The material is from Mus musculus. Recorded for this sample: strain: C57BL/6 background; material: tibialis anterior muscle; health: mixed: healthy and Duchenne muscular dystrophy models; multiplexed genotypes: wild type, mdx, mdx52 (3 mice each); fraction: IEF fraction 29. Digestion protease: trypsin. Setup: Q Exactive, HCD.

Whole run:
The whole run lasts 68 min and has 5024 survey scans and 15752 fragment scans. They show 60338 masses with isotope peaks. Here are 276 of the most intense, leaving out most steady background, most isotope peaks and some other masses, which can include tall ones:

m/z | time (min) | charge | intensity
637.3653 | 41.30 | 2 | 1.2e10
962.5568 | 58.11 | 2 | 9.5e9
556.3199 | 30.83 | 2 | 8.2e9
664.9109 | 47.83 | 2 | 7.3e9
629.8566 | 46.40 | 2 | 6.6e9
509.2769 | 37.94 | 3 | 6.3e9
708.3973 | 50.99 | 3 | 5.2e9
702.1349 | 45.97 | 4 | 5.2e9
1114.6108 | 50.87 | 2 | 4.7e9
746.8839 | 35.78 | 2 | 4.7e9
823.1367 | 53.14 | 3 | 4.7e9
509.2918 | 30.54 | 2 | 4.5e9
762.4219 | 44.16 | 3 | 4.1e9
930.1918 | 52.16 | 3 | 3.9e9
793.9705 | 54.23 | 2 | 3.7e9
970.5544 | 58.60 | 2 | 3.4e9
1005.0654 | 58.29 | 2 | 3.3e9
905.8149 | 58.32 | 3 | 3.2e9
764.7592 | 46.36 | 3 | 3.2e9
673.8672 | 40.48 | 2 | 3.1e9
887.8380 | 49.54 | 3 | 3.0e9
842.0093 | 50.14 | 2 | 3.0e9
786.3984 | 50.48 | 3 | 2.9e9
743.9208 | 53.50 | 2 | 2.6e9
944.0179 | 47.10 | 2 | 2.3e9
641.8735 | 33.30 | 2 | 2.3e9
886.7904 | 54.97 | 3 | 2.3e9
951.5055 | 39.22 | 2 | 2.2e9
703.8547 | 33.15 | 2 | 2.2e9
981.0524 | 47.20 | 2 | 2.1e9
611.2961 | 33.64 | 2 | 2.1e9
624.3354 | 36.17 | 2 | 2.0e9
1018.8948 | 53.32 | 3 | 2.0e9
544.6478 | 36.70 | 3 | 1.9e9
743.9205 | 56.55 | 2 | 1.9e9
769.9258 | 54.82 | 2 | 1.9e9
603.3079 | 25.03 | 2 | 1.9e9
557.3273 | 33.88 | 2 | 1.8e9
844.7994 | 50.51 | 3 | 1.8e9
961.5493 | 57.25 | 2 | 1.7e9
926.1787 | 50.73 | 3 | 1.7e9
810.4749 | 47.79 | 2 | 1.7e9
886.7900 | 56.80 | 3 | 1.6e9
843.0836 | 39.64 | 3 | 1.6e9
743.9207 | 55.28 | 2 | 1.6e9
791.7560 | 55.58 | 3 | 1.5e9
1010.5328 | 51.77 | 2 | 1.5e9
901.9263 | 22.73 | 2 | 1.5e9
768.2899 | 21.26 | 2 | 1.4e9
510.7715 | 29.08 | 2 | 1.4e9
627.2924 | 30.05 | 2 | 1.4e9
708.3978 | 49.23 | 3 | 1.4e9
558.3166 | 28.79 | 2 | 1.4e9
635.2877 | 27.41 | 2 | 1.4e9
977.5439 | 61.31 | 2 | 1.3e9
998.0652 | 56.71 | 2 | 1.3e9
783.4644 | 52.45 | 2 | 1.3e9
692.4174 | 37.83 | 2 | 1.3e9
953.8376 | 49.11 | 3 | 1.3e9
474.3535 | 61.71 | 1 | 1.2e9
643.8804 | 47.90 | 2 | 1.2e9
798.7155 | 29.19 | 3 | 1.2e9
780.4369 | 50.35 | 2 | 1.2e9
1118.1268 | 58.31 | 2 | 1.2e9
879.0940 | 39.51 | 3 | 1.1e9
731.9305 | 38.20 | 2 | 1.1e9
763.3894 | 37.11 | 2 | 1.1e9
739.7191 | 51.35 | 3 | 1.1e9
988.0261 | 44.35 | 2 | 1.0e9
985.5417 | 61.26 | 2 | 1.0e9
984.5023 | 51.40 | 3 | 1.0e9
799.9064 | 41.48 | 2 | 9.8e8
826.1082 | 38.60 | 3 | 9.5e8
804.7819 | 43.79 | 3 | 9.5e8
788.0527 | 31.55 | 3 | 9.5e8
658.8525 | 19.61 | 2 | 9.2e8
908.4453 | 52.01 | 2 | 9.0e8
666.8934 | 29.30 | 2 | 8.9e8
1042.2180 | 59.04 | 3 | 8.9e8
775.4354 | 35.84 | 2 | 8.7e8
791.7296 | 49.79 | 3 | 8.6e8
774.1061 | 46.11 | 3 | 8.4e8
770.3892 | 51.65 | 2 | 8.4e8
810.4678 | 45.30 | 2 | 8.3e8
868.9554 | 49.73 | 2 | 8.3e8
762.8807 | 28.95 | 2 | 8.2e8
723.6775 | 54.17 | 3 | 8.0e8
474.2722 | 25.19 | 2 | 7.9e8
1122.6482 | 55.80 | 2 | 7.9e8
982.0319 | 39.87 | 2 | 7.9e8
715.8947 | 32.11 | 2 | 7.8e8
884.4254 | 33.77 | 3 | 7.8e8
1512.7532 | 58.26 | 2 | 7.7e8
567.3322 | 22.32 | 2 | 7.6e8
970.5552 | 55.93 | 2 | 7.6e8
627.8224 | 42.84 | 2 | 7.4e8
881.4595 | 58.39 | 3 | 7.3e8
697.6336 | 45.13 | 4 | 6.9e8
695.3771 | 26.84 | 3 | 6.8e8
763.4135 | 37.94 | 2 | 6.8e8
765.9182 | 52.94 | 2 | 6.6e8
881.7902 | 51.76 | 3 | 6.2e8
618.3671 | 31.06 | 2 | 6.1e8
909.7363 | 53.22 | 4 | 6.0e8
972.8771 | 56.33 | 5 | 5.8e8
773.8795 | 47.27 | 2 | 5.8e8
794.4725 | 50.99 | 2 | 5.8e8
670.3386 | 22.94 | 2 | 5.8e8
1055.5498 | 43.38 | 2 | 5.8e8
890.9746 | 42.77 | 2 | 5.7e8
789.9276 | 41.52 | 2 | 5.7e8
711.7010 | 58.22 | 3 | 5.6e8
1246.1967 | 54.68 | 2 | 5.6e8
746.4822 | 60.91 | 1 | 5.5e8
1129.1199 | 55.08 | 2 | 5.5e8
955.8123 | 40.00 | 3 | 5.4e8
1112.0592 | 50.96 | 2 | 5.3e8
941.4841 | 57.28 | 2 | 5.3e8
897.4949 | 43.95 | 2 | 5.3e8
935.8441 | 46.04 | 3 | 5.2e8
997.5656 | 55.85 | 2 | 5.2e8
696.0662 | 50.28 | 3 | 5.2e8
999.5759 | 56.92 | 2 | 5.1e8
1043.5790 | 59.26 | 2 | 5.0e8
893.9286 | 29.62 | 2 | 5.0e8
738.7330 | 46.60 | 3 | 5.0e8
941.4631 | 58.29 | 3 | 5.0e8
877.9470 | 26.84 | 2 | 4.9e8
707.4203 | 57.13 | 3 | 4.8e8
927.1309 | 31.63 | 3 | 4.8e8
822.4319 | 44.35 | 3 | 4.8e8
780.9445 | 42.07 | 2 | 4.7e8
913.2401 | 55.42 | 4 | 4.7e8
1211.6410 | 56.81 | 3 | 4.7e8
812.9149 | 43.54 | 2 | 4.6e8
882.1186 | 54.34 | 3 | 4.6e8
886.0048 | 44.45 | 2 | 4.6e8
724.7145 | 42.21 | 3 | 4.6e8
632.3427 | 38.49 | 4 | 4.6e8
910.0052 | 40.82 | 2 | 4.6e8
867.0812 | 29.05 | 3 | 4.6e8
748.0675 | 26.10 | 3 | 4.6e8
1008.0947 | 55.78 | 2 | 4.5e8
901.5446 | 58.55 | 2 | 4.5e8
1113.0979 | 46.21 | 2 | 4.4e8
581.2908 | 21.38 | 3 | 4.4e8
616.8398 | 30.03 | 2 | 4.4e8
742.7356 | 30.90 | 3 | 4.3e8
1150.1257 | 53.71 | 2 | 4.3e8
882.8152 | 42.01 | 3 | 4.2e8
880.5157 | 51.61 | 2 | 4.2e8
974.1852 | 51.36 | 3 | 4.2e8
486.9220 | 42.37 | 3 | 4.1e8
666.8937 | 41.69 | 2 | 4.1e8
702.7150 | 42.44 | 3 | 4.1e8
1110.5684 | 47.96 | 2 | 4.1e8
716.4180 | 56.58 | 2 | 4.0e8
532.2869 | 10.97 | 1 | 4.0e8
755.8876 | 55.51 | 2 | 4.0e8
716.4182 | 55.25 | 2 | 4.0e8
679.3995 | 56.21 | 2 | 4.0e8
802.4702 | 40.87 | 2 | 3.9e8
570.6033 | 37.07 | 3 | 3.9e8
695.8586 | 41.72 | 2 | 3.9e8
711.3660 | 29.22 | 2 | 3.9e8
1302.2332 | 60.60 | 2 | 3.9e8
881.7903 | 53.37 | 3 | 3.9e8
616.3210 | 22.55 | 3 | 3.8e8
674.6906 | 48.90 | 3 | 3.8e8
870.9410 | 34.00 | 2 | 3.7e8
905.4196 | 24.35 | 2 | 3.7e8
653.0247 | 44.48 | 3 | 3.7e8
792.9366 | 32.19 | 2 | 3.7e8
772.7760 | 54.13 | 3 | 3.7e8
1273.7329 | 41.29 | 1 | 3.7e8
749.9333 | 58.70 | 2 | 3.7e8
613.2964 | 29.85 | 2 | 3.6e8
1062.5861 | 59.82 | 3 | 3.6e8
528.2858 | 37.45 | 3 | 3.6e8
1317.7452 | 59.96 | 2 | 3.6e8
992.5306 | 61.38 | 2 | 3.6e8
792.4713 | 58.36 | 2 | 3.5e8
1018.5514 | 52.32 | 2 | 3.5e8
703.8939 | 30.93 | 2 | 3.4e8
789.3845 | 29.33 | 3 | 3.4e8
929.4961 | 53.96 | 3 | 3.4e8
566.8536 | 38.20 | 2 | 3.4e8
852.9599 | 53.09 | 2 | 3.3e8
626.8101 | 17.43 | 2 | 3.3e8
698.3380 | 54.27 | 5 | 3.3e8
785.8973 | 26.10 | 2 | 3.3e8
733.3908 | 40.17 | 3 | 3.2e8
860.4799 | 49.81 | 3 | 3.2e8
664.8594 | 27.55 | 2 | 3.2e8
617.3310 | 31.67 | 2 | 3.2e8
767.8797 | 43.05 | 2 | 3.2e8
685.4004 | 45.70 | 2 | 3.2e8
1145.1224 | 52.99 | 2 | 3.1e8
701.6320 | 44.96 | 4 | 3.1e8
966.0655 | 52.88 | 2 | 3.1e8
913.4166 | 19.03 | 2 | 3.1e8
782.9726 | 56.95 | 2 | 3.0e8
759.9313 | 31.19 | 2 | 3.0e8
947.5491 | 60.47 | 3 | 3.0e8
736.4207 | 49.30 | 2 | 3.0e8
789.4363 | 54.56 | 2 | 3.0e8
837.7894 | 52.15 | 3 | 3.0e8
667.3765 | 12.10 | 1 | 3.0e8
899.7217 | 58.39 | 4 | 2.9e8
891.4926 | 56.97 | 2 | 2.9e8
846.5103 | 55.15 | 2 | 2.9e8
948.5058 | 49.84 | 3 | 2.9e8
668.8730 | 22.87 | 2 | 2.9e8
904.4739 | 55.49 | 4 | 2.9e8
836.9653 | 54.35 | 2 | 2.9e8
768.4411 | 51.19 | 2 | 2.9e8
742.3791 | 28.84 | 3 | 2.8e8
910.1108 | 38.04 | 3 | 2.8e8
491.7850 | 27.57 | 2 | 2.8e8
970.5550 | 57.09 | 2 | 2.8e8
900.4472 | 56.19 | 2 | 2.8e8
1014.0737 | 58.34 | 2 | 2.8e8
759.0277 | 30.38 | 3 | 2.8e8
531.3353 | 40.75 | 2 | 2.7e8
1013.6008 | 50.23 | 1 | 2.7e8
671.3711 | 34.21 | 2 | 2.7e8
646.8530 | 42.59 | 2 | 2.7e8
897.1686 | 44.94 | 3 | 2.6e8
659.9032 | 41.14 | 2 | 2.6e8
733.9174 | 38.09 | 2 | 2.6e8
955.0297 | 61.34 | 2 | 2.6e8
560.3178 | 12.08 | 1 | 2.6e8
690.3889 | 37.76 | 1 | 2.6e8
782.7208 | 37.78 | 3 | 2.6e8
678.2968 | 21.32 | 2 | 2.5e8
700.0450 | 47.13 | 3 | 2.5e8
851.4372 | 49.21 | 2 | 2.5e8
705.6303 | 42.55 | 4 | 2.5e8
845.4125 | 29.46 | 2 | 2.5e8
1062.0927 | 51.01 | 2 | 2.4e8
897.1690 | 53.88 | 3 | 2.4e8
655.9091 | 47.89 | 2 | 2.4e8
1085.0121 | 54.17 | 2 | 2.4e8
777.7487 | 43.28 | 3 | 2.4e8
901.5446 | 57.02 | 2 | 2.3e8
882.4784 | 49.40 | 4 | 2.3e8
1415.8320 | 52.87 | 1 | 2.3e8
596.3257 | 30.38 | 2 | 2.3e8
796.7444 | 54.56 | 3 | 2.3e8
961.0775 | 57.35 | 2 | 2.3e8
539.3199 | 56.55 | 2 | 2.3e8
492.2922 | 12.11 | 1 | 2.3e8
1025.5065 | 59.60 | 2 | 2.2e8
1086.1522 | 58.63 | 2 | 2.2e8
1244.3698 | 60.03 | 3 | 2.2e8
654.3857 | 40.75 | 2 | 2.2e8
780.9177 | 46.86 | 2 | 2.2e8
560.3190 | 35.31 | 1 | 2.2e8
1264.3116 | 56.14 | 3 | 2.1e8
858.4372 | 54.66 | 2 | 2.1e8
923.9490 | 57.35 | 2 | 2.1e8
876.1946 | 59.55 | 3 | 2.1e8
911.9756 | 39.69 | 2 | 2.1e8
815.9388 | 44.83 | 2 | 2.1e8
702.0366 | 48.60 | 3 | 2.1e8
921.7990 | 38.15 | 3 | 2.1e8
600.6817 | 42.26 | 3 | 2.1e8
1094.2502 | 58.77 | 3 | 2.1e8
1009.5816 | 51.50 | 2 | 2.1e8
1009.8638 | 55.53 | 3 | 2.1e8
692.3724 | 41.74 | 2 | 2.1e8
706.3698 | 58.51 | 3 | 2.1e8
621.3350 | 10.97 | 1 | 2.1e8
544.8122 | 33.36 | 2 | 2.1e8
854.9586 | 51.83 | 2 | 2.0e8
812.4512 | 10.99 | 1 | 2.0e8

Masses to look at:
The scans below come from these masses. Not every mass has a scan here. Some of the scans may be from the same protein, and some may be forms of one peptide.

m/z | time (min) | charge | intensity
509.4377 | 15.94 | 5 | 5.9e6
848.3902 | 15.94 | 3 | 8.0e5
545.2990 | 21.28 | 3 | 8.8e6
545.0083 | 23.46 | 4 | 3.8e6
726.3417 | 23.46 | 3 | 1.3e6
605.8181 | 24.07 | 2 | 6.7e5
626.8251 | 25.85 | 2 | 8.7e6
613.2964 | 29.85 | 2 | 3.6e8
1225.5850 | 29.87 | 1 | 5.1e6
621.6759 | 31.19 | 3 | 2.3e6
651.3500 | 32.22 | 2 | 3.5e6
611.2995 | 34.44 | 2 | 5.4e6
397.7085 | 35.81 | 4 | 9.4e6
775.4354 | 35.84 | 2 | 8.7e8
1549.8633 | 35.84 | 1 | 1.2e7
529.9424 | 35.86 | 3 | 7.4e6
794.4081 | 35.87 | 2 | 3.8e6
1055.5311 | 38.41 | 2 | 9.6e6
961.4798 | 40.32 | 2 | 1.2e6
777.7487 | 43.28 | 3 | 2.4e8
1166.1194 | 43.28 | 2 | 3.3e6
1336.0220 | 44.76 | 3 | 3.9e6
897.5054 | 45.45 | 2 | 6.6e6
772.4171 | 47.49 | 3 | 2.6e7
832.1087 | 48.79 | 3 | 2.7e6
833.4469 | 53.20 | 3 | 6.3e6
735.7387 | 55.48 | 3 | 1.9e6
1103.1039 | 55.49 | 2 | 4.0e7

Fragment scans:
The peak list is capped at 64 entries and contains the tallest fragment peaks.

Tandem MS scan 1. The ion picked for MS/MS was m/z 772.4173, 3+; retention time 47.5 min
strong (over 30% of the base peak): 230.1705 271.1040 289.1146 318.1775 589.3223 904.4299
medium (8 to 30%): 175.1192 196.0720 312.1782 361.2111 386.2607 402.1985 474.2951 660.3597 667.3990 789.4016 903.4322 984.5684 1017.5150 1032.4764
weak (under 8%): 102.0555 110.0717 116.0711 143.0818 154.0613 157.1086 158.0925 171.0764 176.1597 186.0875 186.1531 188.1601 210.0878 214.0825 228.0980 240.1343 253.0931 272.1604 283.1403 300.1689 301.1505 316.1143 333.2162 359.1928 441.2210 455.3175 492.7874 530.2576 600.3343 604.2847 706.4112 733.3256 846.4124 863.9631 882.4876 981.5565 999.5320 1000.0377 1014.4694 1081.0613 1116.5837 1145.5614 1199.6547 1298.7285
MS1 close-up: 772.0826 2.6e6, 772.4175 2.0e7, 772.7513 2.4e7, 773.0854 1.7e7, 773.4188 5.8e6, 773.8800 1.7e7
Plausible peptides:
#1 [+229.1629]-MLDAEDIVNTPK[+229.1629]PDE[+14.0157]R | 90%
Fragment ions: 102.06 (immonium E), 157.11 (y1-H2O), 158.09 (y1-NH3), 175.12 (y1), 230.17 (intact tag), 300.17 (y2-H2O), 301.15 (y2-NH3), 316.11 (int DAE), 318.18 (y2), 333.22 (a1), 361.21 (b1), 455.32 (int PK[+229.1629]), 474.30 (b2), 492.79 (y6^2), 530.26 (y4), 589.32 (b3), 600.33 (y8^2), 660.36 (b4), 667.40 (int PK[+229.1629]PD), 706.41 (y10^2), 789.40 (b5), 863.96 (y13^2), 904.43 (b6), 984.57 (y6), 999.53 (b14^2), 1000.04 (b14^2 13C), 1017.52 (b7), 1116.58 (b8), 1199.65 (y8), 1298.73 (y9)

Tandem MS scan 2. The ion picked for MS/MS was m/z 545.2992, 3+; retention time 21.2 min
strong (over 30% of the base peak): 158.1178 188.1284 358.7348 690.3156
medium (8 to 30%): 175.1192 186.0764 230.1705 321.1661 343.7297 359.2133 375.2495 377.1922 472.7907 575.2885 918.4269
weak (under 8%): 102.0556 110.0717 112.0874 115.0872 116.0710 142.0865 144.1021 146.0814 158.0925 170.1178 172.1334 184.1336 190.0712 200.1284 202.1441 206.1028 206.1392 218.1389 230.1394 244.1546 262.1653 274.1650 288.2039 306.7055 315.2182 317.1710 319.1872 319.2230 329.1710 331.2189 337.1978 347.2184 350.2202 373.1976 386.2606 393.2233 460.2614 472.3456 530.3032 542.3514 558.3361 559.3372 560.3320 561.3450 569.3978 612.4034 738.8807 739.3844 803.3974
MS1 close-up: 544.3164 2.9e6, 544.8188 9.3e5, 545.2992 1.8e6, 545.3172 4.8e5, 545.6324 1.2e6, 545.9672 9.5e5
Plausible peptides:
#1 [+229.1629]-ETDDIDSPK[+229.1629]R | 99%
Fragment ions: 102.06 (immonium E), 112.09 (immonium R-NH3), 158.09 (y1-NH3), 175.12 (y1), 230.17 (intact tag), 306.71 (y3-NH3^2), 315.22 (y3^2), 331.22 (a1), 350.22 (y4-NH3^2), 358.73 (y4^2), 359.21 (b1), 460.26 (b2), 472.79 (y6^2), 530.30 (y7^2), 542.35 (int SPK[+229.1629]), 575.29 (b3), 612.40 (y3-NH3), 690.32 (b4), 803.40 (b5), 918.43 (b6)

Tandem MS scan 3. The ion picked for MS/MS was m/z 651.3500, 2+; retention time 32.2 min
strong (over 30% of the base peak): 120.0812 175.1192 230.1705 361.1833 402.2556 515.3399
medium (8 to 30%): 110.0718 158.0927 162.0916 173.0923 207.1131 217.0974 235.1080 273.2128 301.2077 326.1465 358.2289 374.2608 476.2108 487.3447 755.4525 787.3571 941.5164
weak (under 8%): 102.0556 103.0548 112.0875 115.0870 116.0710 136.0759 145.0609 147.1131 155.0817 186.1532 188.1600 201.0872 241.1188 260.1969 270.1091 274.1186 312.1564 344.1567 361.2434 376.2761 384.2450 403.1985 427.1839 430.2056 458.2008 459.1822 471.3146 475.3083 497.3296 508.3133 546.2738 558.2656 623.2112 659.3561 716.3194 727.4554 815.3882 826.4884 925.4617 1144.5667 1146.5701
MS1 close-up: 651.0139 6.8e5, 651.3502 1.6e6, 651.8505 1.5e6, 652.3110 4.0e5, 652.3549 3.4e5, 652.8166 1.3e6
Plausible peptides:
#1 [+229.1629]-ATLPE[+14.0157]ADGER | 90%
Fragment ions: 102.06 (immonium E), 112.09 (immonium R-NH3), 158.09 (y1-NH3), 175.12 (y1), 230.17 (intact tag), 241.12 (int PE[+14.0157]), 273.21 (a1), 301.21 (b1), 312.16 (int PE[+14.0157]A), 344.16 (y3-NH3), 361.18 (y3), 374.26 (a2), 384.25 (b2-H2O), 402.26 (b2), 427.18 (int PE[+14.0157]AD), 458.20 (y4-H2O), 459.18 (y4-NH3), 476.21 (y4), 487.34 (a3), 497.33 (b3-H2O), 515.34 (b3), 727.46 (a5), 755.45 (b5), 787.36 (y7), 826.49 (b6), 941.52 (b7)

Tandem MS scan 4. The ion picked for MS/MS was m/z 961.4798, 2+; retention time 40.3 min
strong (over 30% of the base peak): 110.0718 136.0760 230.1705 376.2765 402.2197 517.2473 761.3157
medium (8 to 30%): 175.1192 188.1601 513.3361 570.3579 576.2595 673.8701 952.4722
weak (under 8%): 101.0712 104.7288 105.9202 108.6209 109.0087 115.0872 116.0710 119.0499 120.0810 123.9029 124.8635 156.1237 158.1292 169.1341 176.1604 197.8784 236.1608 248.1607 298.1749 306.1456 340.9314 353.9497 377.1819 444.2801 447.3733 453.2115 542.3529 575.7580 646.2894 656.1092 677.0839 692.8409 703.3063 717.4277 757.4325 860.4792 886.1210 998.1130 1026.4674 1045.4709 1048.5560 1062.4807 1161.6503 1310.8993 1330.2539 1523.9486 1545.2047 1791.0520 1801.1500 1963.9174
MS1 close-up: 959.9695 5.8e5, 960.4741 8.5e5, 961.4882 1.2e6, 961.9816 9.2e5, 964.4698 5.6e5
Plausible peptides:
#1 [+229.1629]-GDDEDISTE[+14.0157]FGHK[+229.1629] | 90%
Fragment ions: 110.07 (immonium H), 120.08 (immonium F), 230.17 (intact tag), 376.28 (y1), 402.22 (b2), 513.34 (y2), 517.25 (b3), 570.36 (y3), 646.29 (b4), 717.43 (y4), 761.32 (b5), 860.48 (y5), 952.47 (p-H2O^2), 1048.56 (y7), 1062.48 (b8), 1161.65 (y8)

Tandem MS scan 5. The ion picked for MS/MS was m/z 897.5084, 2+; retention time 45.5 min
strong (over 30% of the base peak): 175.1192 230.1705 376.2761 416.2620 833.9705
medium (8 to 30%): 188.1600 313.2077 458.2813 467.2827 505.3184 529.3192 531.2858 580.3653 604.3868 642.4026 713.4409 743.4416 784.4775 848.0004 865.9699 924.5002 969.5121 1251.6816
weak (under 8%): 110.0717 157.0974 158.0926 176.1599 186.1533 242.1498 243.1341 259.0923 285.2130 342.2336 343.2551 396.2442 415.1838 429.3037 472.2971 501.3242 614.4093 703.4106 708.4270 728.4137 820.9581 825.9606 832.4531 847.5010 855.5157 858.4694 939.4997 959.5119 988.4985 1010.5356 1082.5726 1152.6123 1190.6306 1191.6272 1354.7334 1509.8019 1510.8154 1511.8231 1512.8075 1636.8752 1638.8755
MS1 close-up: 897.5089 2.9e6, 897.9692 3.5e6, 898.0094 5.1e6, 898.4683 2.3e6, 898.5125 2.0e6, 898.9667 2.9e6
Plausible peptides:
#1 [+229.1629]-K[+100.0160]ALAAAGYDVEK[+229.1629] | 90%
Fragment ions: 230.17 (intact tag), 376.28 (y1), 458.28 (b1), 501.32 (a2), 505.32 (y2), 529.32 (b2), 604.39 (y3), 614.41 (a3), 642.40 (b3), 713.44 (b4), 784.48 (b5), 855.52 (b6), 939.50 (y6), 1010.54 (y7), 1152.61 (y9), 1190.63 (b9), 1191.63 (b9 13C)

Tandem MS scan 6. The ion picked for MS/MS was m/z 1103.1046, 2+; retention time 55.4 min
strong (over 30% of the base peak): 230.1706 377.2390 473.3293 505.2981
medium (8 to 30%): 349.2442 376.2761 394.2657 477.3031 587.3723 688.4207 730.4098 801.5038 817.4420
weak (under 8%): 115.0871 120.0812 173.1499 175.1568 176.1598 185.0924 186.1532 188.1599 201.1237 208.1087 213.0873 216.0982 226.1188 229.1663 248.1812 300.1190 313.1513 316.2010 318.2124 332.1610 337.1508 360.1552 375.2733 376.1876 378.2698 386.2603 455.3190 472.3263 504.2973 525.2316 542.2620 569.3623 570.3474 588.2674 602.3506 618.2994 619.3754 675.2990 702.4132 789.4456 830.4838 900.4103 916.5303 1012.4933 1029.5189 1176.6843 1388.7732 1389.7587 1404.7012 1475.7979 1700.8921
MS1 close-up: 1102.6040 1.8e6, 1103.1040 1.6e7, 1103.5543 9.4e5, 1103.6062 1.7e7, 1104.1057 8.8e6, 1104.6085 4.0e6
Plausible peptides:
#1 [+229.1629]-FQPQSPDFLDITNPK[+229.1629] | 99%
Fragment ions: 120.08 (immonium F), 185.09 (int SP), 213.09 (int PD), 216.10 (int QS), 226.12 (int QP), 230.17 (intact tag), 300.12 (int SPD), 313.15 (int PQS), 349.24 (a1), 360.16 (int PDF), 376.19 (int DFL), 376.28 (y1), 377.24 (b1), 455.32 (y2-H2O), 473.33 (y2), 477.30 (a2), 505.30 (b2), 525.23 (int PQSPD), 569.36 (y3-H2O), 570.35 (y3-NH3), 587.37 (y3), 588.27 (int PDFLD), 602.35 (b3), 688.42 (y4), 702.41 (a4), 730.41 (b4), 789.45 (a5), 801.50 (y5), 817.44 (b5), 916.53 (y6), 1012.49 (b7-NH3), 1029.52 (b7), 1176.68 (y8), 1388.77 (y10), 1404.70 (b10), 1475.80 (y11)

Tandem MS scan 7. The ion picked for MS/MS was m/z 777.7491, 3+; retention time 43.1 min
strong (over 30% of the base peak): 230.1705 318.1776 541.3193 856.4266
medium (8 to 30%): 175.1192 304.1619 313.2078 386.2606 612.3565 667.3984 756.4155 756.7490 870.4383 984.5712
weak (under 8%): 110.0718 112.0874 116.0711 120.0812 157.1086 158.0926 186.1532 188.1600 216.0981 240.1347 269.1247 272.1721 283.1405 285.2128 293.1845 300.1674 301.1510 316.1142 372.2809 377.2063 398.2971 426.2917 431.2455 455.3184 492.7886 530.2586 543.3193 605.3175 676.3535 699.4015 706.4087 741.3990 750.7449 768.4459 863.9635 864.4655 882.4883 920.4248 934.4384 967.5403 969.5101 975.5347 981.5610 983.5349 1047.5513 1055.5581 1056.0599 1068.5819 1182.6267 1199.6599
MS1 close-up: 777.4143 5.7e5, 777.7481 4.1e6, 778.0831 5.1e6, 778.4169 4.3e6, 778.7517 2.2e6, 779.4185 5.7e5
Against scan 1, the neutral mass is about 16.00 Da heavier. Shared peaks include scan 1's y1, y2, y4, y6, y6^2, y8, y10^2 and y13^2. Shifted by that mass: scan 1's b1 to 377.21, b3 to 605.32, b4 to 676.35, b6 to 920.42.
Plausible peptides:
#1 [+229.1629]-M[+15.9949]LDAEDIVNTPK[+229.1629]PDE[+14.0157]R | 90%
Fragment ions: 112.09 (immonium R-NH3), 157.11 (y1-H2O), 158.09 (y1-NH3), 175.12 (y1), 230.17 (intact tag), 300.17 (y2-H2O), 301.15 (y2-NH3), 316.11 (int DAE), 318.18 (y2), 377.21 (b1), 426.29 (b2-CH4SO), 492.79 (y6^2), 530.26 (y4), 541.32 (b3-CH4SO), 605.32 (b3), 612.36 (b4-CH4SO), 667.40 (int PK[+229.1629]PD), 676.35 (b4), 706.41 (y10^2), 741.40 (b5-CH4SO), 756.42 (p-CH4SO^3), 756.75 (p-CH4SO^3 13C), 856.43 (b6-CH4SO), 863.96 (y13^2), 864.47 (y13^2 13C), 920.42 (b6), 967.54 (y6-NH3), 969.51 (y15-NH3^2), 984.57 (y6), 1068.58 (y7-NH3), 1182.63 (y8-NH3), 1199.66 (y8)

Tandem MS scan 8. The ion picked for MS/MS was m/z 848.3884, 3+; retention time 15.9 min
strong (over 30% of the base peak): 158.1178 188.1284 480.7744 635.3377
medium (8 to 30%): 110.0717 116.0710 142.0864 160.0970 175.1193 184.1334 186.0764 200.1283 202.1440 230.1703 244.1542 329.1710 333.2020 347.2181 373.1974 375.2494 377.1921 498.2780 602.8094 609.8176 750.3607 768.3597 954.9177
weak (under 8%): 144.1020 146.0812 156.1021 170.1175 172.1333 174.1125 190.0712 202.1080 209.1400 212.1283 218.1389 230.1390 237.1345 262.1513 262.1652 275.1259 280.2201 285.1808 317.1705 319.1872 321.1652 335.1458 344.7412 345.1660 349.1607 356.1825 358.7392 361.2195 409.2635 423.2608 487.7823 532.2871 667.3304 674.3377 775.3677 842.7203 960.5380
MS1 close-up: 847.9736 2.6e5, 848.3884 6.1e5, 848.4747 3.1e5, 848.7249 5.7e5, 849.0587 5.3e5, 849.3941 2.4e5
Plausible peptides:
#1 [+229.1629]-K[+229.1629]EEDEDESDE[+14.0157]DDHHVSR | 25%
#2 [+229.1629]-K[+229.1629]EEDEDE[+14.0157]SDEDDHHVSR | 25%
#3 [+229.1629]-K[+229.1629]EEDE[+14.0157]DESDEDDHHVSR | 25%
#4 [+229.1629]-K[+229.1629]EEDEDESD[+14.0157]EDDHHVSR | 5%
Fragment ions for the leading candidate: 110.07 (immonium H), 175.12 (y1), 230.17 (intact tag), 262.15 (y2), 358.74 (b2^2), 361.22 (y3), 423.26 (b3^2), 480.77 (b4^2), 498.28 (y4), 602.81 (b6^2), 635.34 (y5), 667.33 (b7^2), 750.36 (y6), 768.36 (b9^2), 842.72 (p-NH3^3), 954.92 (b12^2), 960.54 (b4)

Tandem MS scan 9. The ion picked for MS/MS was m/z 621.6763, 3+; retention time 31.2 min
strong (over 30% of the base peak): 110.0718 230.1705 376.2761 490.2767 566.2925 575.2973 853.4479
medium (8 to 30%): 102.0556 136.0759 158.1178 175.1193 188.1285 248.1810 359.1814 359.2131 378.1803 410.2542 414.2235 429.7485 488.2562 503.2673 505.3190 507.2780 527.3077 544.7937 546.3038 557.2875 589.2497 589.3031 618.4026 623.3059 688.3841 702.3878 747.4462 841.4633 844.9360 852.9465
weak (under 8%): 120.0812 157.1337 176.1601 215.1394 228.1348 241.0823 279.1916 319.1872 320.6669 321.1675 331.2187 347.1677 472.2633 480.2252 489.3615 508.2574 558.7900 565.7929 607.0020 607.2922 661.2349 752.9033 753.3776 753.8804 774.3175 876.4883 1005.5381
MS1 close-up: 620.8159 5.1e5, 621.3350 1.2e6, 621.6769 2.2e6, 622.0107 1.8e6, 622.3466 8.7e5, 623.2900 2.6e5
Plausible peptides:
#1 [+229.1629]-EETLREEELEK[+229.1629] | 99%
Fragment ions: 102.06 (immonium E), 230.17 (intact tag), 331.22 (a1), 359.21 (b1), 376.28 (y1), 429.75 (b5^2), 488.26 (b2), 503.27 (y6^2), 505.32 (y2), 558.79 (b7^2), 589.30 (b3), 618.40 (y3), 623.31 (b8^2), 688.38 (y9^2), 702.39 (b4), 747.45 (y4), 752.90 (y10^2), 841.46 (b5-NH3), 876.49 (y5), 1005.54 (y6)

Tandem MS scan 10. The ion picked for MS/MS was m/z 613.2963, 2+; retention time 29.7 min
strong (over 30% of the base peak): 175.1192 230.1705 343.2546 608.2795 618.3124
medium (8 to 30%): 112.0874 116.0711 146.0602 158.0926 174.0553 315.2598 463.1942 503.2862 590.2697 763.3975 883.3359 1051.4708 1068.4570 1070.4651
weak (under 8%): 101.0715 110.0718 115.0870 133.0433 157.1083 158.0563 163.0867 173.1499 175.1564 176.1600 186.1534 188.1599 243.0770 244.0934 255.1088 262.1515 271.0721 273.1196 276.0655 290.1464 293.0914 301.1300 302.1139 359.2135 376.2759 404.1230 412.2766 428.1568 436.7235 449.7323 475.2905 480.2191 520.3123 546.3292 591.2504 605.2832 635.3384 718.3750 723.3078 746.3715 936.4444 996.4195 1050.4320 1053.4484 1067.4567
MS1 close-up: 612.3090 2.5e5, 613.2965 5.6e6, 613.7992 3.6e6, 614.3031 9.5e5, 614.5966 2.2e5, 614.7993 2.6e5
Plausible peptides:
#1 [+229.1629]-IC[+57.0215]DQW[+3.9949]DR | 90%
Fragment ions: 101.07 (immonium Q), 112.09 (immonium R-NH3), 133.04 (immonium C(cam)), 157.11 (y1-H2O), 158.09 (y1-NH3), 175.12 (y1), 230.17 (intact tag), 244.09 (int DQ), 273.12 (y2-NH3), 276.07 (int C[+57.0215]D), 290.15 (y2), 315.26 (a1), 343.25 (b1), 404.12 (int C[+57.0215]DQ), 463.19 (y3-NH3), 475.29 (a2), 480.22 (y3), 503.29 (b2), 590.27 (y4-H2O), 591.25 (y4-NH3), 608.28 (y4), 618.31 (b3), 718.38 (a4), 723.31 (y5), 746.37 (b4), 883.34 (y6), 936.44 (b5), 1051.47 (b6)

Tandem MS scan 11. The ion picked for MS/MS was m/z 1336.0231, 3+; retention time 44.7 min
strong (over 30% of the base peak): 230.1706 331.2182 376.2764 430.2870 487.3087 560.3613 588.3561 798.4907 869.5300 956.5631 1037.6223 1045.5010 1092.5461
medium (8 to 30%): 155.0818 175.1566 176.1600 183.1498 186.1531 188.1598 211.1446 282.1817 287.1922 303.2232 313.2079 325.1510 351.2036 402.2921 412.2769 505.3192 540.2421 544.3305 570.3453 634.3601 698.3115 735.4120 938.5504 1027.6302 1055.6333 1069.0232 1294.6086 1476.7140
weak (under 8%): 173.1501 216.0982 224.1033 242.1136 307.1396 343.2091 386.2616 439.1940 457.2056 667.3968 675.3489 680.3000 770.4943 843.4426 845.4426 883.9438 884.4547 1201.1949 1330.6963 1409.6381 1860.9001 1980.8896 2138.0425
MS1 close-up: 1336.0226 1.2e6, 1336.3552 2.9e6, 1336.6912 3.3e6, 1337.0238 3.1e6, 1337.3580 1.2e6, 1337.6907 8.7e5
Plausible peptides:
#1 [+229.1629]-TVGTPIASVPGSTNTGTVPGSEK[+229.1629]DSDPMETEEK[+229.1629] | 99%
Fragment ions: 155.08 (int PG), 183.15 (int PI-CO), 211.14 (int PI), 216.10 (int TN), 224.10 (int PGS-H2O), 230.17 (intact tag), 242.11 (int PGS), 282.18 (int PIA), 303.22 (a1), 331.22 (b1), 376.28 (y1), 402.29 (a2), 412.28 (b2-H2O), 430.29 (b2), 457.21 (int PGSTN), 487.31 (b3), 505.32 (y2), 560.36 (a4), 570.35 (b4-H2O), 588.36 (b4), 634.36 (y3), 667.40 (b5-H2O), 675.35 (int K[+229.1629]DSD), 735.41 (y4), 770.49 (a6), 798.49 (b6), 843.44 (int PGSEK[+229.1629]D), 869.53 (b7), 883.94 (y11^2), 938.55 (b8-H2O), 956.56 (b8), 1027.63 (a9), 1037.62 (b9-H2O), 1055.63 (b9), 1069.02 (y15^2), 1092.55 (y7), 1294.61 (y9), 1409.64 (y10)

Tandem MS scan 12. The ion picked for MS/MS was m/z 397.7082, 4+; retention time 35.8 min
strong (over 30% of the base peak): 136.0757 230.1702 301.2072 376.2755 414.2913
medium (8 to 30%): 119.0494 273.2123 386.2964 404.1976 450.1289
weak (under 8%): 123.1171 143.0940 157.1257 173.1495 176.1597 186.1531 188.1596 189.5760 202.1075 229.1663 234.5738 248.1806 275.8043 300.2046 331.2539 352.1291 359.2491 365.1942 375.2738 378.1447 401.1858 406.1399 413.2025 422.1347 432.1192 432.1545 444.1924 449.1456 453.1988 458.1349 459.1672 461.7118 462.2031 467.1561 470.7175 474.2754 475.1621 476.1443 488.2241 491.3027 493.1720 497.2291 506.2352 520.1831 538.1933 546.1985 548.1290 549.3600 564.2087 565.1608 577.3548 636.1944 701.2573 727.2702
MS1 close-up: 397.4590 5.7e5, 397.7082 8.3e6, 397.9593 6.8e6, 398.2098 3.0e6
Plausible peptides:
#1 [+229.1629]-ALYADAAPGDK[+229.1629] + a calcium ion in place of two protons (+37.947 Da) (site open) | 90%
Fragment ions: 136.08 (immonium Y), 230.17 (intact tag), 273.21 (a1), 301.21 (b1), 359.25 (y1-NH3), 376.28 (y1), 386.30 (a2), 404.20 (y6-H2O^2), 413.20 (y6^2), 414.29 (b2), 461.71 (y7-H2O^2), 462.20 (y7-NH3^2), 470.72 (y7^2), 497.23 (y8-H2O^2), 506.24 (y8^2), 549.36 (a3), 577.35 (b3)

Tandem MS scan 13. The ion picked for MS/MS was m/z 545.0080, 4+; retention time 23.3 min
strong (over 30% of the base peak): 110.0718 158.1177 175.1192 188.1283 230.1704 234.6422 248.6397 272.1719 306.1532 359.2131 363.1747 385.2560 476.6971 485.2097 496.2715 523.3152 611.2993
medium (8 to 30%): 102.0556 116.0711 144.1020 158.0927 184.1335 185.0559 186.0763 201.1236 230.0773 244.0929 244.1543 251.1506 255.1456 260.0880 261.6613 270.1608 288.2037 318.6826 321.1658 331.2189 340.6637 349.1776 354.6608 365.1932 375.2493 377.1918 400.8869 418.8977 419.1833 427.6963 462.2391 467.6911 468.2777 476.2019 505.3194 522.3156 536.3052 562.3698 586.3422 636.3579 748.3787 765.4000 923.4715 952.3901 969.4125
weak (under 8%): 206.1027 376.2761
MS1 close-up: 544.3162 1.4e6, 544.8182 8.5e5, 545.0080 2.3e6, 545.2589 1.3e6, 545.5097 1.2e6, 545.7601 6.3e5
Plausible peptides:
#1 [+229.1629]-EHDNEDLGDSAENHLPR | 99%
Fragment ions: 102.06 (immonium E), 110.07 (immonium H), 158.09 (y1-NH3), 175.12 (y1), 230.08 (int DN), 230.17 (intact tag), 244.09 (int NE), 248.64 (b2^2), 251.15 (int HL), 255.15 (y2-NH3), 260.09 (int GDS), 261.66 (y4^2), 272.17 (y2), 306.15 (b3^2), 318.68 (y5^2), 331.22 (a1), 354.66 (b4-NH3^2), 359.21 (b1), 363.17 (b4^2), 365.19 (int NHL), 385.26 (y3), 419.18 (b5-NH3^2), 427.70 (b5^2), 462.24 (y8^2), 468.28 (a2), 476.20 (b6-H2O^2), 476.70 (b6-NH3^2), 485.21 (b6^2), 496.27 (b2), 522.32 (y4), 611.30 (b3), 636.36 (y5), 748.38 (y6-NH3), 765.40 (y6), 923.47 (y8), 952.39 (b6-NH3), 969.41 (b6)

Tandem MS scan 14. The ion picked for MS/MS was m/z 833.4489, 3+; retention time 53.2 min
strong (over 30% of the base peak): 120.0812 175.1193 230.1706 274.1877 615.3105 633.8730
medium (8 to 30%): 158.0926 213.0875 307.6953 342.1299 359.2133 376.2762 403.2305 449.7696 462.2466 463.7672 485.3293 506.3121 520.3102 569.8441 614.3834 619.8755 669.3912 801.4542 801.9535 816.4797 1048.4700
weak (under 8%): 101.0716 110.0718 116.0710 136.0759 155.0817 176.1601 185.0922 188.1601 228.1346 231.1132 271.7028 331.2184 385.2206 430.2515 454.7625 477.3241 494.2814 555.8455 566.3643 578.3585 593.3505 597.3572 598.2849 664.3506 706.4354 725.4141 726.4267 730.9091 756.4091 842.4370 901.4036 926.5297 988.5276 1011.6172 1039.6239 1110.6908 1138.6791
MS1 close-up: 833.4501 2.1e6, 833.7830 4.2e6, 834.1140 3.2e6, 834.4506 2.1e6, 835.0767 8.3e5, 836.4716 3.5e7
Plausible peptides:
#1 [+229.1629]-LRDQPSLVQAIFNGDPDEVR | 99%
Fragment ions: 101.07 (immonium Q), 120.08 (immonium F), 158.09 (y1-NH3), 175.12 (y1), 185.09 (int PS), 213.09 (int DP), 228.13 (int VQ), 230.17 (intact tag), 274.19 (y2), 307.70 (b3^2), 342.13 (int PDE), 385.22 (y3-H2O), 403.23 (y3), 454.76 (b6-H2O^2), 463.77 (b6^2), 520.31 (b7^2), 569.84 (b8^2), 597.36 (b3-NH3), 598.28 (y5-NH3), 614.38 (b3), 615.31 (y5), 633.87 (b9^2), 669.39 (b10^2), 725.41 (b4-NH3), 901.40 (y8), 926.53 (b6), 1048.47 (y9), 1110.69 (a8), 1138.68 (b8)

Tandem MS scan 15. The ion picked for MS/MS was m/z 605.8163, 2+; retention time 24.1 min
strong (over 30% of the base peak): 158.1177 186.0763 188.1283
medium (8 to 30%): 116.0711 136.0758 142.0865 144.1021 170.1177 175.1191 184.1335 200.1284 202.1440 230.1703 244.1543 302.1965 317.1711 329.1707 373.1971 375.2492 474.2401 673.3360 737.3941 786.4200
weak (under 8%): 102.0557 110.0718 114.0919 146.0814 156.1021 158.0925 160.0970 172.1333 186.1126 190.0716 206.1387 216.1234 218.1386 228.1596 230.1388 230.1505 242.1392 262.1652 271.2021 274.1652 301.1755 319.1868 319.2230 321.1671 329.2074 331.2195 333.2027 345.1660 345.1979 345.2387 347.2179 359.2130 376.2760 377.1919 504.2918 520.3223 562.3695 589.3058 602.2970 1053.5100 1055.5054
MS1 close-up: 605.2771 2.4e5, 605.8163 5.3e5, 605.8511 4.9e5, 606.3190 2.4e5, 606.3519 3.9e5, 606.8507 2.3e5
Plausible peptides:
#1 [+229.1629]-EDQALYSR | 90%
Fragment ions: 102.06 (immonium E), 136.08 (immonium Y), 158.09 (y1-NH3), 175.12 (y1), 230.17 (intact tag), 331.22 (a1), 359.21 (b1), 474.24 (b2), 602.30 (b3), 673.34 (b4), 737.39 (y6), 786.42 (b5)

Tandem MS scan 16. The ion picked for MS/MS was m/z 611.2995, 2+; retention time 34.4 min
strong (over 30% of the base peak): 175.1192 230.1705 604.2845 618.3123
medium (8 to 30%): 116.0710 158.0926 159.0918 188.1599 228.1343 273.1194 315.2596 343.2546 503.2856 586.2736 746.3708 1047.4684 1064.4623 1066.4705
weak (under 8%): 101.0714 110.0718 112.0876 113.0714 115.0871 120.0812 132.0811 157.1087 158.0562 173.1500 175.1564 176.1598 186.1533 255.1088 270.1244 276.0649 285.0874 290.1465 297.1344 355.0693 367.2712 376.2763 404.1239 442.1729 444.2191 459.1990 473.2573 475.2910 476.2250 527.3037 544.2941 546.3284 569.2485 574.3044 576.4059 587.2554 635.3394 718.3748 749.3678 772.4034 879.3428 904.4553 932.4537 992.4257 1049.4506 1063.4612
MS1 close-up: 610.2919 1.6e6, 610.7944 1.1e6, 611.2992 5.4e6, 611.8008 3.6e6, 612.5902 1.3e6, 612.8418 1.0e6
Relative to scan 10, the neutral mass is about 3.99 Da lighter. The peaks in common include scan 10's b1, b2, b3, b4, y1 and y2. Moved by the same mass: that scan's b5 to 932.45, b6 to 1047.47, y3 to 476.23, y4 to 604.28, y6 to 879.34.
Plausible peptides:
#1 [+229.1629]-IC[+57.0215]DQWDR | 99%
Fragment ions: 101.07 (immonium Q), 112.09 (immonium R-NH3), 157.11 (y1-H2O), 158.09 (y1-NH3), 159.09 (immonium W), 175.12 (y1), 230.17 (intact tag), 273.12 (y2-NH3), 276.06 (int C[+57.0215]D), 290.15 (y2), 315.26 (a1), 343.25 (b1), 404.12 (int C[+57.0215]DQ), 459.20 (y3-NH3), 475.29 (a2), 476.23 (y3), 503.29 (b2), 586.27 (y4-H2O), 587.26 (y4-NH3), 604.28 (y4), 618.31 (b3), 718.37 (a4), 746.37 (b4), 879.34 (y6), 904.46 (a5), 932.45 (b5), 1047.47 (b6)

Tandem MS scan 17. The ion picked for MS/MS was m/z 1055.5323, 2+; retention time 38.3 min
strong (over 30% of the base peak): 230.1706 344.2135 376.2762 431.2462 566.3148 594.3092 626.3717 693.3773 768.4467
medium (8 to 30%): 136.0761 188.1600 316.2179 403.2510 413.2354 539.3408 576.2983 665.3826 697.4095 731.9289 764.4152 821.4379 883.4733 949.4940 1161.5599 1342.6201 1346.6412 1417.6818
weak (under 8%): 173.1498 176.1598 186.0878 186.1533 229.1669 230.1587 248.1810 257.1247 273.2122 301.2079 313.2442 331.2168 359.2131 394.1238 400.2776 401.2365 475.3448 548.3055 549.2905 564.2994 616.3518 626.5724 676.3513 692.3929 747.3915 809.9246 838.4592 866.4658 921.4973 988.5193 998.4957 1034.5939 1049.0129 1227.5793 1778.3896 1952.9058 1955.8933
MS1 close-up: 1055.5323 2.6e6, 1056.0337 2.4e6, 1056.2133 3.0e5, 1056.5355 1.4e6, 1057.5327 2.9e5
Plausible peptides:
#1 [+229.1629]-NSYVAGQYDDAASYK[+229.1629] | 99%
Fragment ions: 136.08 (immonium Y), 186.09 (int GQ), 230.17 (intact tag), 257.12 (int AGQ), 316.22 (a1), 344.21 (b1), 376.28 (y1), 394.12 (int YDD), 403.25 (a2), 413.24 (b2-H2O), 431.25 (b2), 539.34 (y2), 566.31 (a3), 576.30 (b3-H2O), 594.31 (b3), 626.37 (y3), 665.38 (a4), 676.35 (b4-NH3), 693.38 (b4), 697.41 (y4), 747.39 (b5-NH3), 764.42 (b5), 768.45 (y5), 821.44 (b6), 883.47 (y6), 921.50 (a7), 949.49 (b7), 998.50 (y7), 1161.56 (y8), 1227.58 (b9), 1342.62 (b10), 1346.64 (y10), 1417.68 (y11)

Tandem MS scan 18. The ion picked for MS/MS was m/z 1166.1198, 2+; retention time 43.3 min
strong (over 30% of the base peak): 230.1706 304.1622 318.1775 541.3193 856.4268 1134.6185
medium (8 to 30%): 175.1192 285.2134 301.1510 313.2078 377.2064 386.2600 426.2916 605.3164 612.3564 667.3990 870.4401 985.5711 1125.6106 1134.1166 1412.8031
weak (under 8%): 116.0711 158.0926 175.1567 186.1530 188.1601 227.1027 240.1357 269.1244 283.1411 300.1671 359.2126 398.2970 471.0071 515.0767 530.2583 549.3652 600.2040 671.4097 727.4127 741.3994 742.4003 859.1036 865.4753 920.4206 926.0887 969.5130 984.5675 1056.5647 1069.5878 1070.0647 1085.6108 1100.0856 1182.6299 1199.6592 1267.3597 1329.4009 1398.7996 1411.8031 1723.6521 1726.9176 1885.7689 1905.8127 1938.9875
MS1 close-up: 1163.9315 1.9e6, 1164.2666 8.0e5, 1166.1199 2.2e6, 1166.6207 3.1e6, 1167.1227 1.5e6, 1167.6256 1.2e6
Same neutral mass as scan 7, in a different charge state and at about the same time. The peaks in common include scan 7's b1, b3, b6, y1, y2, y4, y6 and y8.
Plausible peptides:
#1 [+229.1629]-M[+15.9949]LDAEDIVNTPK[+229.1629]PDE[+14.0157]R | 90%
Fragment ions: 158.09 (y1-NH3), 175.12 (y1), 230.17 (intact tag), 300.17 (y2-H2O), 301.15 (y2-NH3), 318.18 (y2), 377.21 (b1), 426.29 (b2-CH4SO), 530.26 (y4), 541.32 (b3-CH4SO), 605.32 (b3), 612.36 (b4-CH4SO), 667.40 (int PK[+229.1629]PD), 741.40 (b5-CH4SO), 856.43 (b6-CH4SO), 920.42 (b6), 969.51 (y15-NH3^2), 984.57 (y6), 1070.06 (b15-H2O^2), 1085.61 (y7), 1134.12 (p-CH4SO^2), 1134.62 (p-CH4SO^2 13C), 1182.63 (y8-NH3), 1199.66 (y8), 1411.80 (y10), 1726.92 (y13)

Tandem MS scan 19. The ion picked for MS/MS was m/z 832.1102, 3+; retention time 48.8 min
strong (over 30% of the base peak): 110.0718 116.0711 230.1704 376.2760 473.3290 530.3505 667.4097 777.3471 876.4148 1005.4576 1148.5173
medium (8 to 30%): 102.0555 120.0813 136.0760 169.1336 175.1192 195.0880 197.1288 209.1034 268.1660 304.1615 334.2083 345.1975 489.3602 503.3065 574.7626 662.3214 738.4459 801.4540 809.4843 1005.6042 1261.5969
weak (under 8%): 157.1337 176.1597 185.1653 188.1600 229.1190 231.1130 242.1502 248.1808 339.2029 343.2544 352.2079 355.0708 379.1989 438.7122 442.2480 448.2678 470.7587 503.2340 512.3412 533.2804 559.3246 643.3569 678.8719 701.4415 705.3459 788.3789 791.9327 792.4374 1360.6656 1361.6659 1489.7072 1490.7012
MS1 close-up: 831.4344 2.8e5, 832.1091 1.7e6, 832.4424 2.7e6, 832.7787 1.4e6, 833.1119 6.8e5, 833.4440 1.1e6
Plausible peptides:
#1 [+229.1629]-DTSEDVEE[+14.0157]LVEPVAAHGPK[+229.1629] | 90%
Fragment ions: 102.06 (immonium E), 110.07 (immonium H), 169.13 (int PV-CO), 195.09 (int HG), 197.13 (int PV), 209.10 (int AH), 229.12 (int VE), 230.17 (intact tag), 242.15 (int VAA), 268.17 (int PVA), 334.21 (y4^2), 339.20 (int PVAA), 345.20 (b1), 376.28 (y1), 473.33 (y2), 503.31 (y8^2), 512.34 (y3-H2O), 530.35 (y3), 533.28 (b3), 662.32 (b4), 667.41 (y4), 738.45 (y5), 777.35 (b5), 809.48 (y6), 876.41 (b6), 1005.46 (b7), 1005.60 (y8), 1148.52 (b8), 1261.60 (b9), 1360.67 (b10), 1361.67 (b10 13C), 1489.71 (b11), 1490.70 (b11 13C)

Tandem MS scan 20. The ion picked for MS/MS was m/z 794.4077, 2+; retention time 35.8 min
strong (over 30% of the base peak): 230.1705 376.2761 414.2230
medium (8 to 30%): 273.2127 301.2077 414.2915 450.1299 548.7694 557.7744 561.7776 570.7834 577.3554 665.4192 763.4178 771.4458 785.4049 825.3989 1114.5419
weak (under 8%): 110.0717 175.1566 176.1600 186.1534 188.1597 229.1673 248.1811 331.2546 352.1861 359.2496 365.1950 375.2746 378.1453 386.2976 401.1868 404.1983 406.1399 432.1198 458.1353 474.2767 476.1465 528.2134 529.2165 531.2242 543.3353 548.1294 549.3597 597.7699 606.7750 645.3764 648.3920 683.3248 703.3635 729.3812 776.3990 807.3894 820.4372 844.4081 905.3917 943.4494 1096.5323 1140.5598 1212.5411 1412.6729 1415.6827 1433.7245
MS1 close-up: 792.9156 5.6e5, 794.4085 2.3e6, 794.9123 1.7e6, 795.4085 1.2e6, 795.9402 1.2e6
Plausible peptides: no confident match

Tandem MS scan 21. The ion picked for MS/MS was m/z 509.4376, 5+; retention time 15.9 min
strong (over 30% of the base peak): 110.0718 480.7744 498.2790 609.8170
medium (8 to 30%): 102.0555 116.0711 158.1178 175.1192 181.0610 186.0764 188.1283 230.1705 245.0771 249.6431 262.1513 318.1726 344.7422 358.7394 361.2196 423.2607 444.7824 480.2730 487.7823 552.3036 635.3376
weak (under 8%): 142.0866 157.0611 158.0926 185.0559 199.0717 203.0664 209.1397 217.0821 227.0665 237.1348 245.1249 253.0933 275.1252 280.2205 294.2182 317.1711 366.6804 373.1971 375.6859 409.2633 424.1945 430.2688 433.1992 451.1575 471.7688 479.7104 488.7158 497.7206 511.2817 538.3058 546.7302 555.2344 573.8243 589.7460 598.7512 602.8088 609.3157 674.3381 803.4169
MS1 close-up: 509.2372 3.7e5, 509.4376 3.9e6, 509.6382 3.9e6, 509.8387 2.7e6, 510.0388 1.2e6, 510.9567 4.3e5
Plausible peptides:
#1 [+229.1629]-K[+229.1629]EEDE[+14.0157]DESDEDDHHVSR | 50%
#2 [+229.1629]-K[+229.1629]EE[+14.0157]DEDESDEDDHHVSR | 25%
#3 [+229.1629]-K[+229.1629]EED[+14.0157]EDESDEDDHHVSR | 5%
Fragment ions for the leading candidate: 102.06 (immonium E), 110.07 (immonium H), 158.09 (y1-NH3), 175.12 (y1), 185.06 (int SD-H2O), 199.07 (int ES-H2O), 203.07 (int SD), 209.14 (int HV-CO), 217.08 (int ES), 227.07 (int ED-H2O), 230.17 (intact tag), 237.13 (int HV), 245.08 (int ED), 245.12 (y2-NH3), 249.64 (y4^2), 253.09 (int DH), 262.15 (y2), 275.13 (int HH), 294.22 (b1^2), 318.17 (y5^2), 358.74 (b2^2), 361.22 (y3), 366.68 (y6-H2O^2), 375.69 (y6^2), 423.26 (b3^2), 424.19 (y7-H2O^2), 433.20 (y7^2), 471.77 (b4-H2O^2), 480.27 (y4-H2O), 480.77 (b4^2), 488.72 (y8-H2O^2), 497.72 (y8^2), 498.28 (y4), 552.30 (b5^2), 555.23 (y9^2), 589.75 (y10-H2O^2), 598.75 (y10^2), 609.82 (b6^2), 635.34 (y5), 674.34 (b7^2)

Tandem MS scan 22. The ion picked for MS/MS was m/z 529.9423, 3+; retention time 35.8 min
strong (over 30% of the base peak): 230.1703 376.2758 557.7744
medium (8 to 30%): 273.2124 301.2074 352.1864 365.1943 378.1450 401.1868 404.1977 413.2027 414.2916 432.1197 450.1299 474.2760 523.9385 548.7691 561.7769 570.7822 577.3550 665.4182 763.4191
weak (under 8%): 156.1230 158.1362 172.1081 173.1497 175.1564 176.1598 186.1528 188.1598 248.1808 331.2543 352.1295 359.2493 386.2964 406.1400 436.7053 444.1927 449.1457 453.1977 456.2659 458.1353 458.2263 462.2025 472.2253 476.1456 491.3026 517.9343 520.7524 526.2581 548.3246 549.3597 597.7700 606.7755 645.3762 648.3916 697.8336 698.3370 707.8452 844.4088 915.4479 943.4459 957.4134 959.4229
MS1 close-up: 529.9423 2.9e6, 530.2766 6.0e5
Plausible peptides: no reliable match

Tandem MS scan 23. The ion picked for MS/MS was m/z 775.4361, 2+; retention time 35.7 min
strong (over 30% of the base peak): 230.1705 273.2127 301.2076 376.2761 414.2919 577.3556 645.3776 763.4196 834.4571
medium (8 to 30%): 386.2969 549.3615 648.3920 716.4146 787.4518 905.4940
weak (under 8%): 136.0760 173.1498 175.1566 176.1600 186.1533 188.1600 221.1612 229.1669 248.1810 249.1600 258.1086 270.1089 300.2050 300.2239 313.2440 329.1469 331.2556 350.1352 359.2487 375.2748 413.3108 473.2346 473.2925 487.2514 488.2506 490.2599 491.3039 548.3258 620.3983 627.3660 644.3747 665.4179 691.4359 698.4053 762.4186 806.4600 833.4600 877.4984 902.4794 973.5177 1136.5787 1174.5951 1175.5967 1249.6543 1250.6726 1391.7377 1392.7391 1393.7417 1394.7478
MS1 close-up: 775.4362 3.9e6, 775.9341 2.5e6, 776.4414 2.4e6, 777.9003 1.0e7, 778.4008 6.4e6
Compared with scan 12, the neutral mass is about 37.95 Da lighter. Shared peaks include scan 12's b1, b2, b3 and y1.
Plausible peptides:
#1 [+229.1629]-ALYADAAPGDK[+229.1629] | 99%
Fragment ions: 136.08 (immonium Y), 230.17 (intact tag), 258.11 (int ADA), 270.11 (int PGD), 273.21 (a1), 301.21 (b1), 329.15 (int ADAA), 350.14 (int YAD), 359.25 (y1-NH3), 376.28 (y1), 386.30 (a2), 414.29 (b2), 473.29 (y2-H2O), 491.30 (y2), 548.33 (y3), 549.36 (a3), 577.36 (b3), 620.40 (a4), 627.37 (y4-H2O), 645.38 (y4), 648.39 (b4), 698.41 (y5-H2O), 716.41 (y5), 763.42 (b5), 787.45 (y6), 806.46 (a6), 834.46 (b6), 877.50 (a7), 902.48 (y7), 905.49 (b7), 973.52 (y8), 1136.58 (y9), 1174.60 (b10), 1175.60 (b10 13C), 1249.65 (y10)

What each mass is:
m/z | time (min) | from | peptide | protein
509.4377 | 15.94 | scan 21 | [+229.1629]-K[+229.1629]EEDE[+14.0157]DESDEDDHHVSR (uncertain) | Hrc, if the peptide is right
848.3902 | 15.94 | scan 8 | [+229.1629]-K[+229.1629]EEDEDESDE[+14.0157]DDHHVSR (only a guess) | Hrc, if the peptide is right
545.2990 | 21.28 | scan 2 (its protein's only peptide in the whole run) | [+229.1629]-ETDDIDSPK[+229.1629]R | Limch1 (rests on one peptide)
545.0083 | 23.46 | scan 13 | [+229.1629]-EHDNEDLGDSAENHLPR | Hrc
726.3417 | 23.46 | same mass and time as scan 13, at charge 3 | [+229.1629]-EHDNEDLGDSAENHLPR | Hrc
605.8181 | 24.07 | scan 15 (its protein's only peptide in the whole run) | [+229.1629]-EDQALYSR | Dnph1 (rests on one peptide)
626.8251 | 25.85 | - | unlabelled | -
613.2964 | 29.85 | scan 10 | [+229.1629]-IC[+57.0215]DQW[+3.9949]DR | Actn2
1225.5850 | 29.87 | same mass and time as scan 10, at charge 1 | [+229.1629]-IC[+57.0215]DQW[+3.9949]DR | Actn2
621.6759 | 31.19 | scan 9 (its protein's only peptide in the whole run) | [+229.1629]-EETLREEELEK[+229.1629] | Mrps25 (rests on one peptide)
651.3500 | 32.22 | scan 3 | [+229.1629]-ATLPE[+14.0157]ADGER | Actn2
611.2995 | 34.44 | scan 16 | [+229.1629]-IC[+57.0215]DQWDR | Actn2
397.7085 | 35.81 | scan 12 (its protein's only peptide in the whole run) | [+229.1629]-ALYADAAPGDK[+229.1629] and a calcium ion in place of two protons (+37.947 Da), position not fixed by the fragments | Srl (rests on one peptide)
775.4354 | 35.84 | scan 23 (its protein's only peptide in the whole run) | [+229.1629]-ALYADAAPGDK[+229.1629] | Srl (rests on one peptide)
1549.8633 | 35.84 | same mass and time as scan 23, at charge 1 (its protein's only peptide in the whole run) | [+229.1629]-ALYADAAPGDK[+229.1629] | Srl (rests on one peptide)
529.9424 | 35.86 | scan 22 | unlabelled | -
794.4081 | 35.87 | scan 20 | unlabelled | -
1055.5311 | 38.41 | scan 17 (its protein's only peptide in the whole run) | [+229.1629]-NSYVAGQYDDAASYK[+229.1629] | G6pdx (rests on one peptide)
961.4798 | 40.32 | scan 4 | [+229.1629]-GDDEDISTE[+14.0157]FGHK[+229.1629] | Hrc
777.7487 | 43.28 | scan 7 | [+229.1629]-M[+15.9949]LDAEDIVNTPK[+229.1629]PDE[+14.0157]R | Actn2
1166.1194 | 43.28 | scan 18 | [+229.1629]-M[+15.9949]LDAEDIVNTPK[+229.1629]PDE[+14.0157]R | Actn2
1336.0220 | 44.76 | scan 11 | [+229.1629]-TVGTPIASVPGSTNTGTVPGSEK[+229.1629]DSDPMETEEK[+229.1629] | Psmd1
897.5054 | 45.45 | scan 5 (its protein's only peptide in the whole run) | [+229.1629]-K[+100.0160]ALAAAGYDVEK[+229.1629] | H1-4 (or a close relative) (rests on one peptide)
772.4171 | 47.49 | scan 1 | [+229.1629]-MLDAEDIVNTPK[+229.1629]PDE[+14.0157]R | Actn2
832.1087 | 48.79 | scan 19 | [+229.1629]-DTSEDVEE[+14.0157]LVEPVAAHGPK[+229.1629] | Psmd1
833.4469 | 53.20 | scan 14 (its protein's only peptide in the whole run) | [+229.1629]-LRDQPSLVQAIFNGDPDEVR | Ankrd28 (rests on one peptide)
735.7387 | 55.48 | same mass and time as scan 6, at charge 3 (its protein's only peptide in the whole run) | [+229.1629]-FQPQSPDFLDITNPK[+229.1629] | Ufd1 (rests on one peptide)
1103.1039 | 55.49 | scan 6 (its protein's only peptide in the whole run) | [+229.1629]-FQPQSPDFLDITNPK[+229.1629] | Ufd1 (rests on one peptide)

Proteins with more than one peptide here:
- Scans 1, 3, 7, 10, 16 and 18: 3 peptides of Alpha-actinin-2 (Actn2, Q9JI91). These scans cover residues 228-243, 486-492 and 563-572 of its 894 residues.
- Scans 4 and 13: 2 peptides of Histidine rich calcium binding protein (Hrc, G5E8J6). These scans cover residues 120-136 and 468-480 of its 738 residues. Scans 8 and 21 may belong here too.
- Scans 11 and 19: 2 peptides of 26S proteasome non-ATPase regulatory subunit 1 (Psmd1, Q3TXS7). These scans cover residues 270-302 and 916-934 of its 953 residues.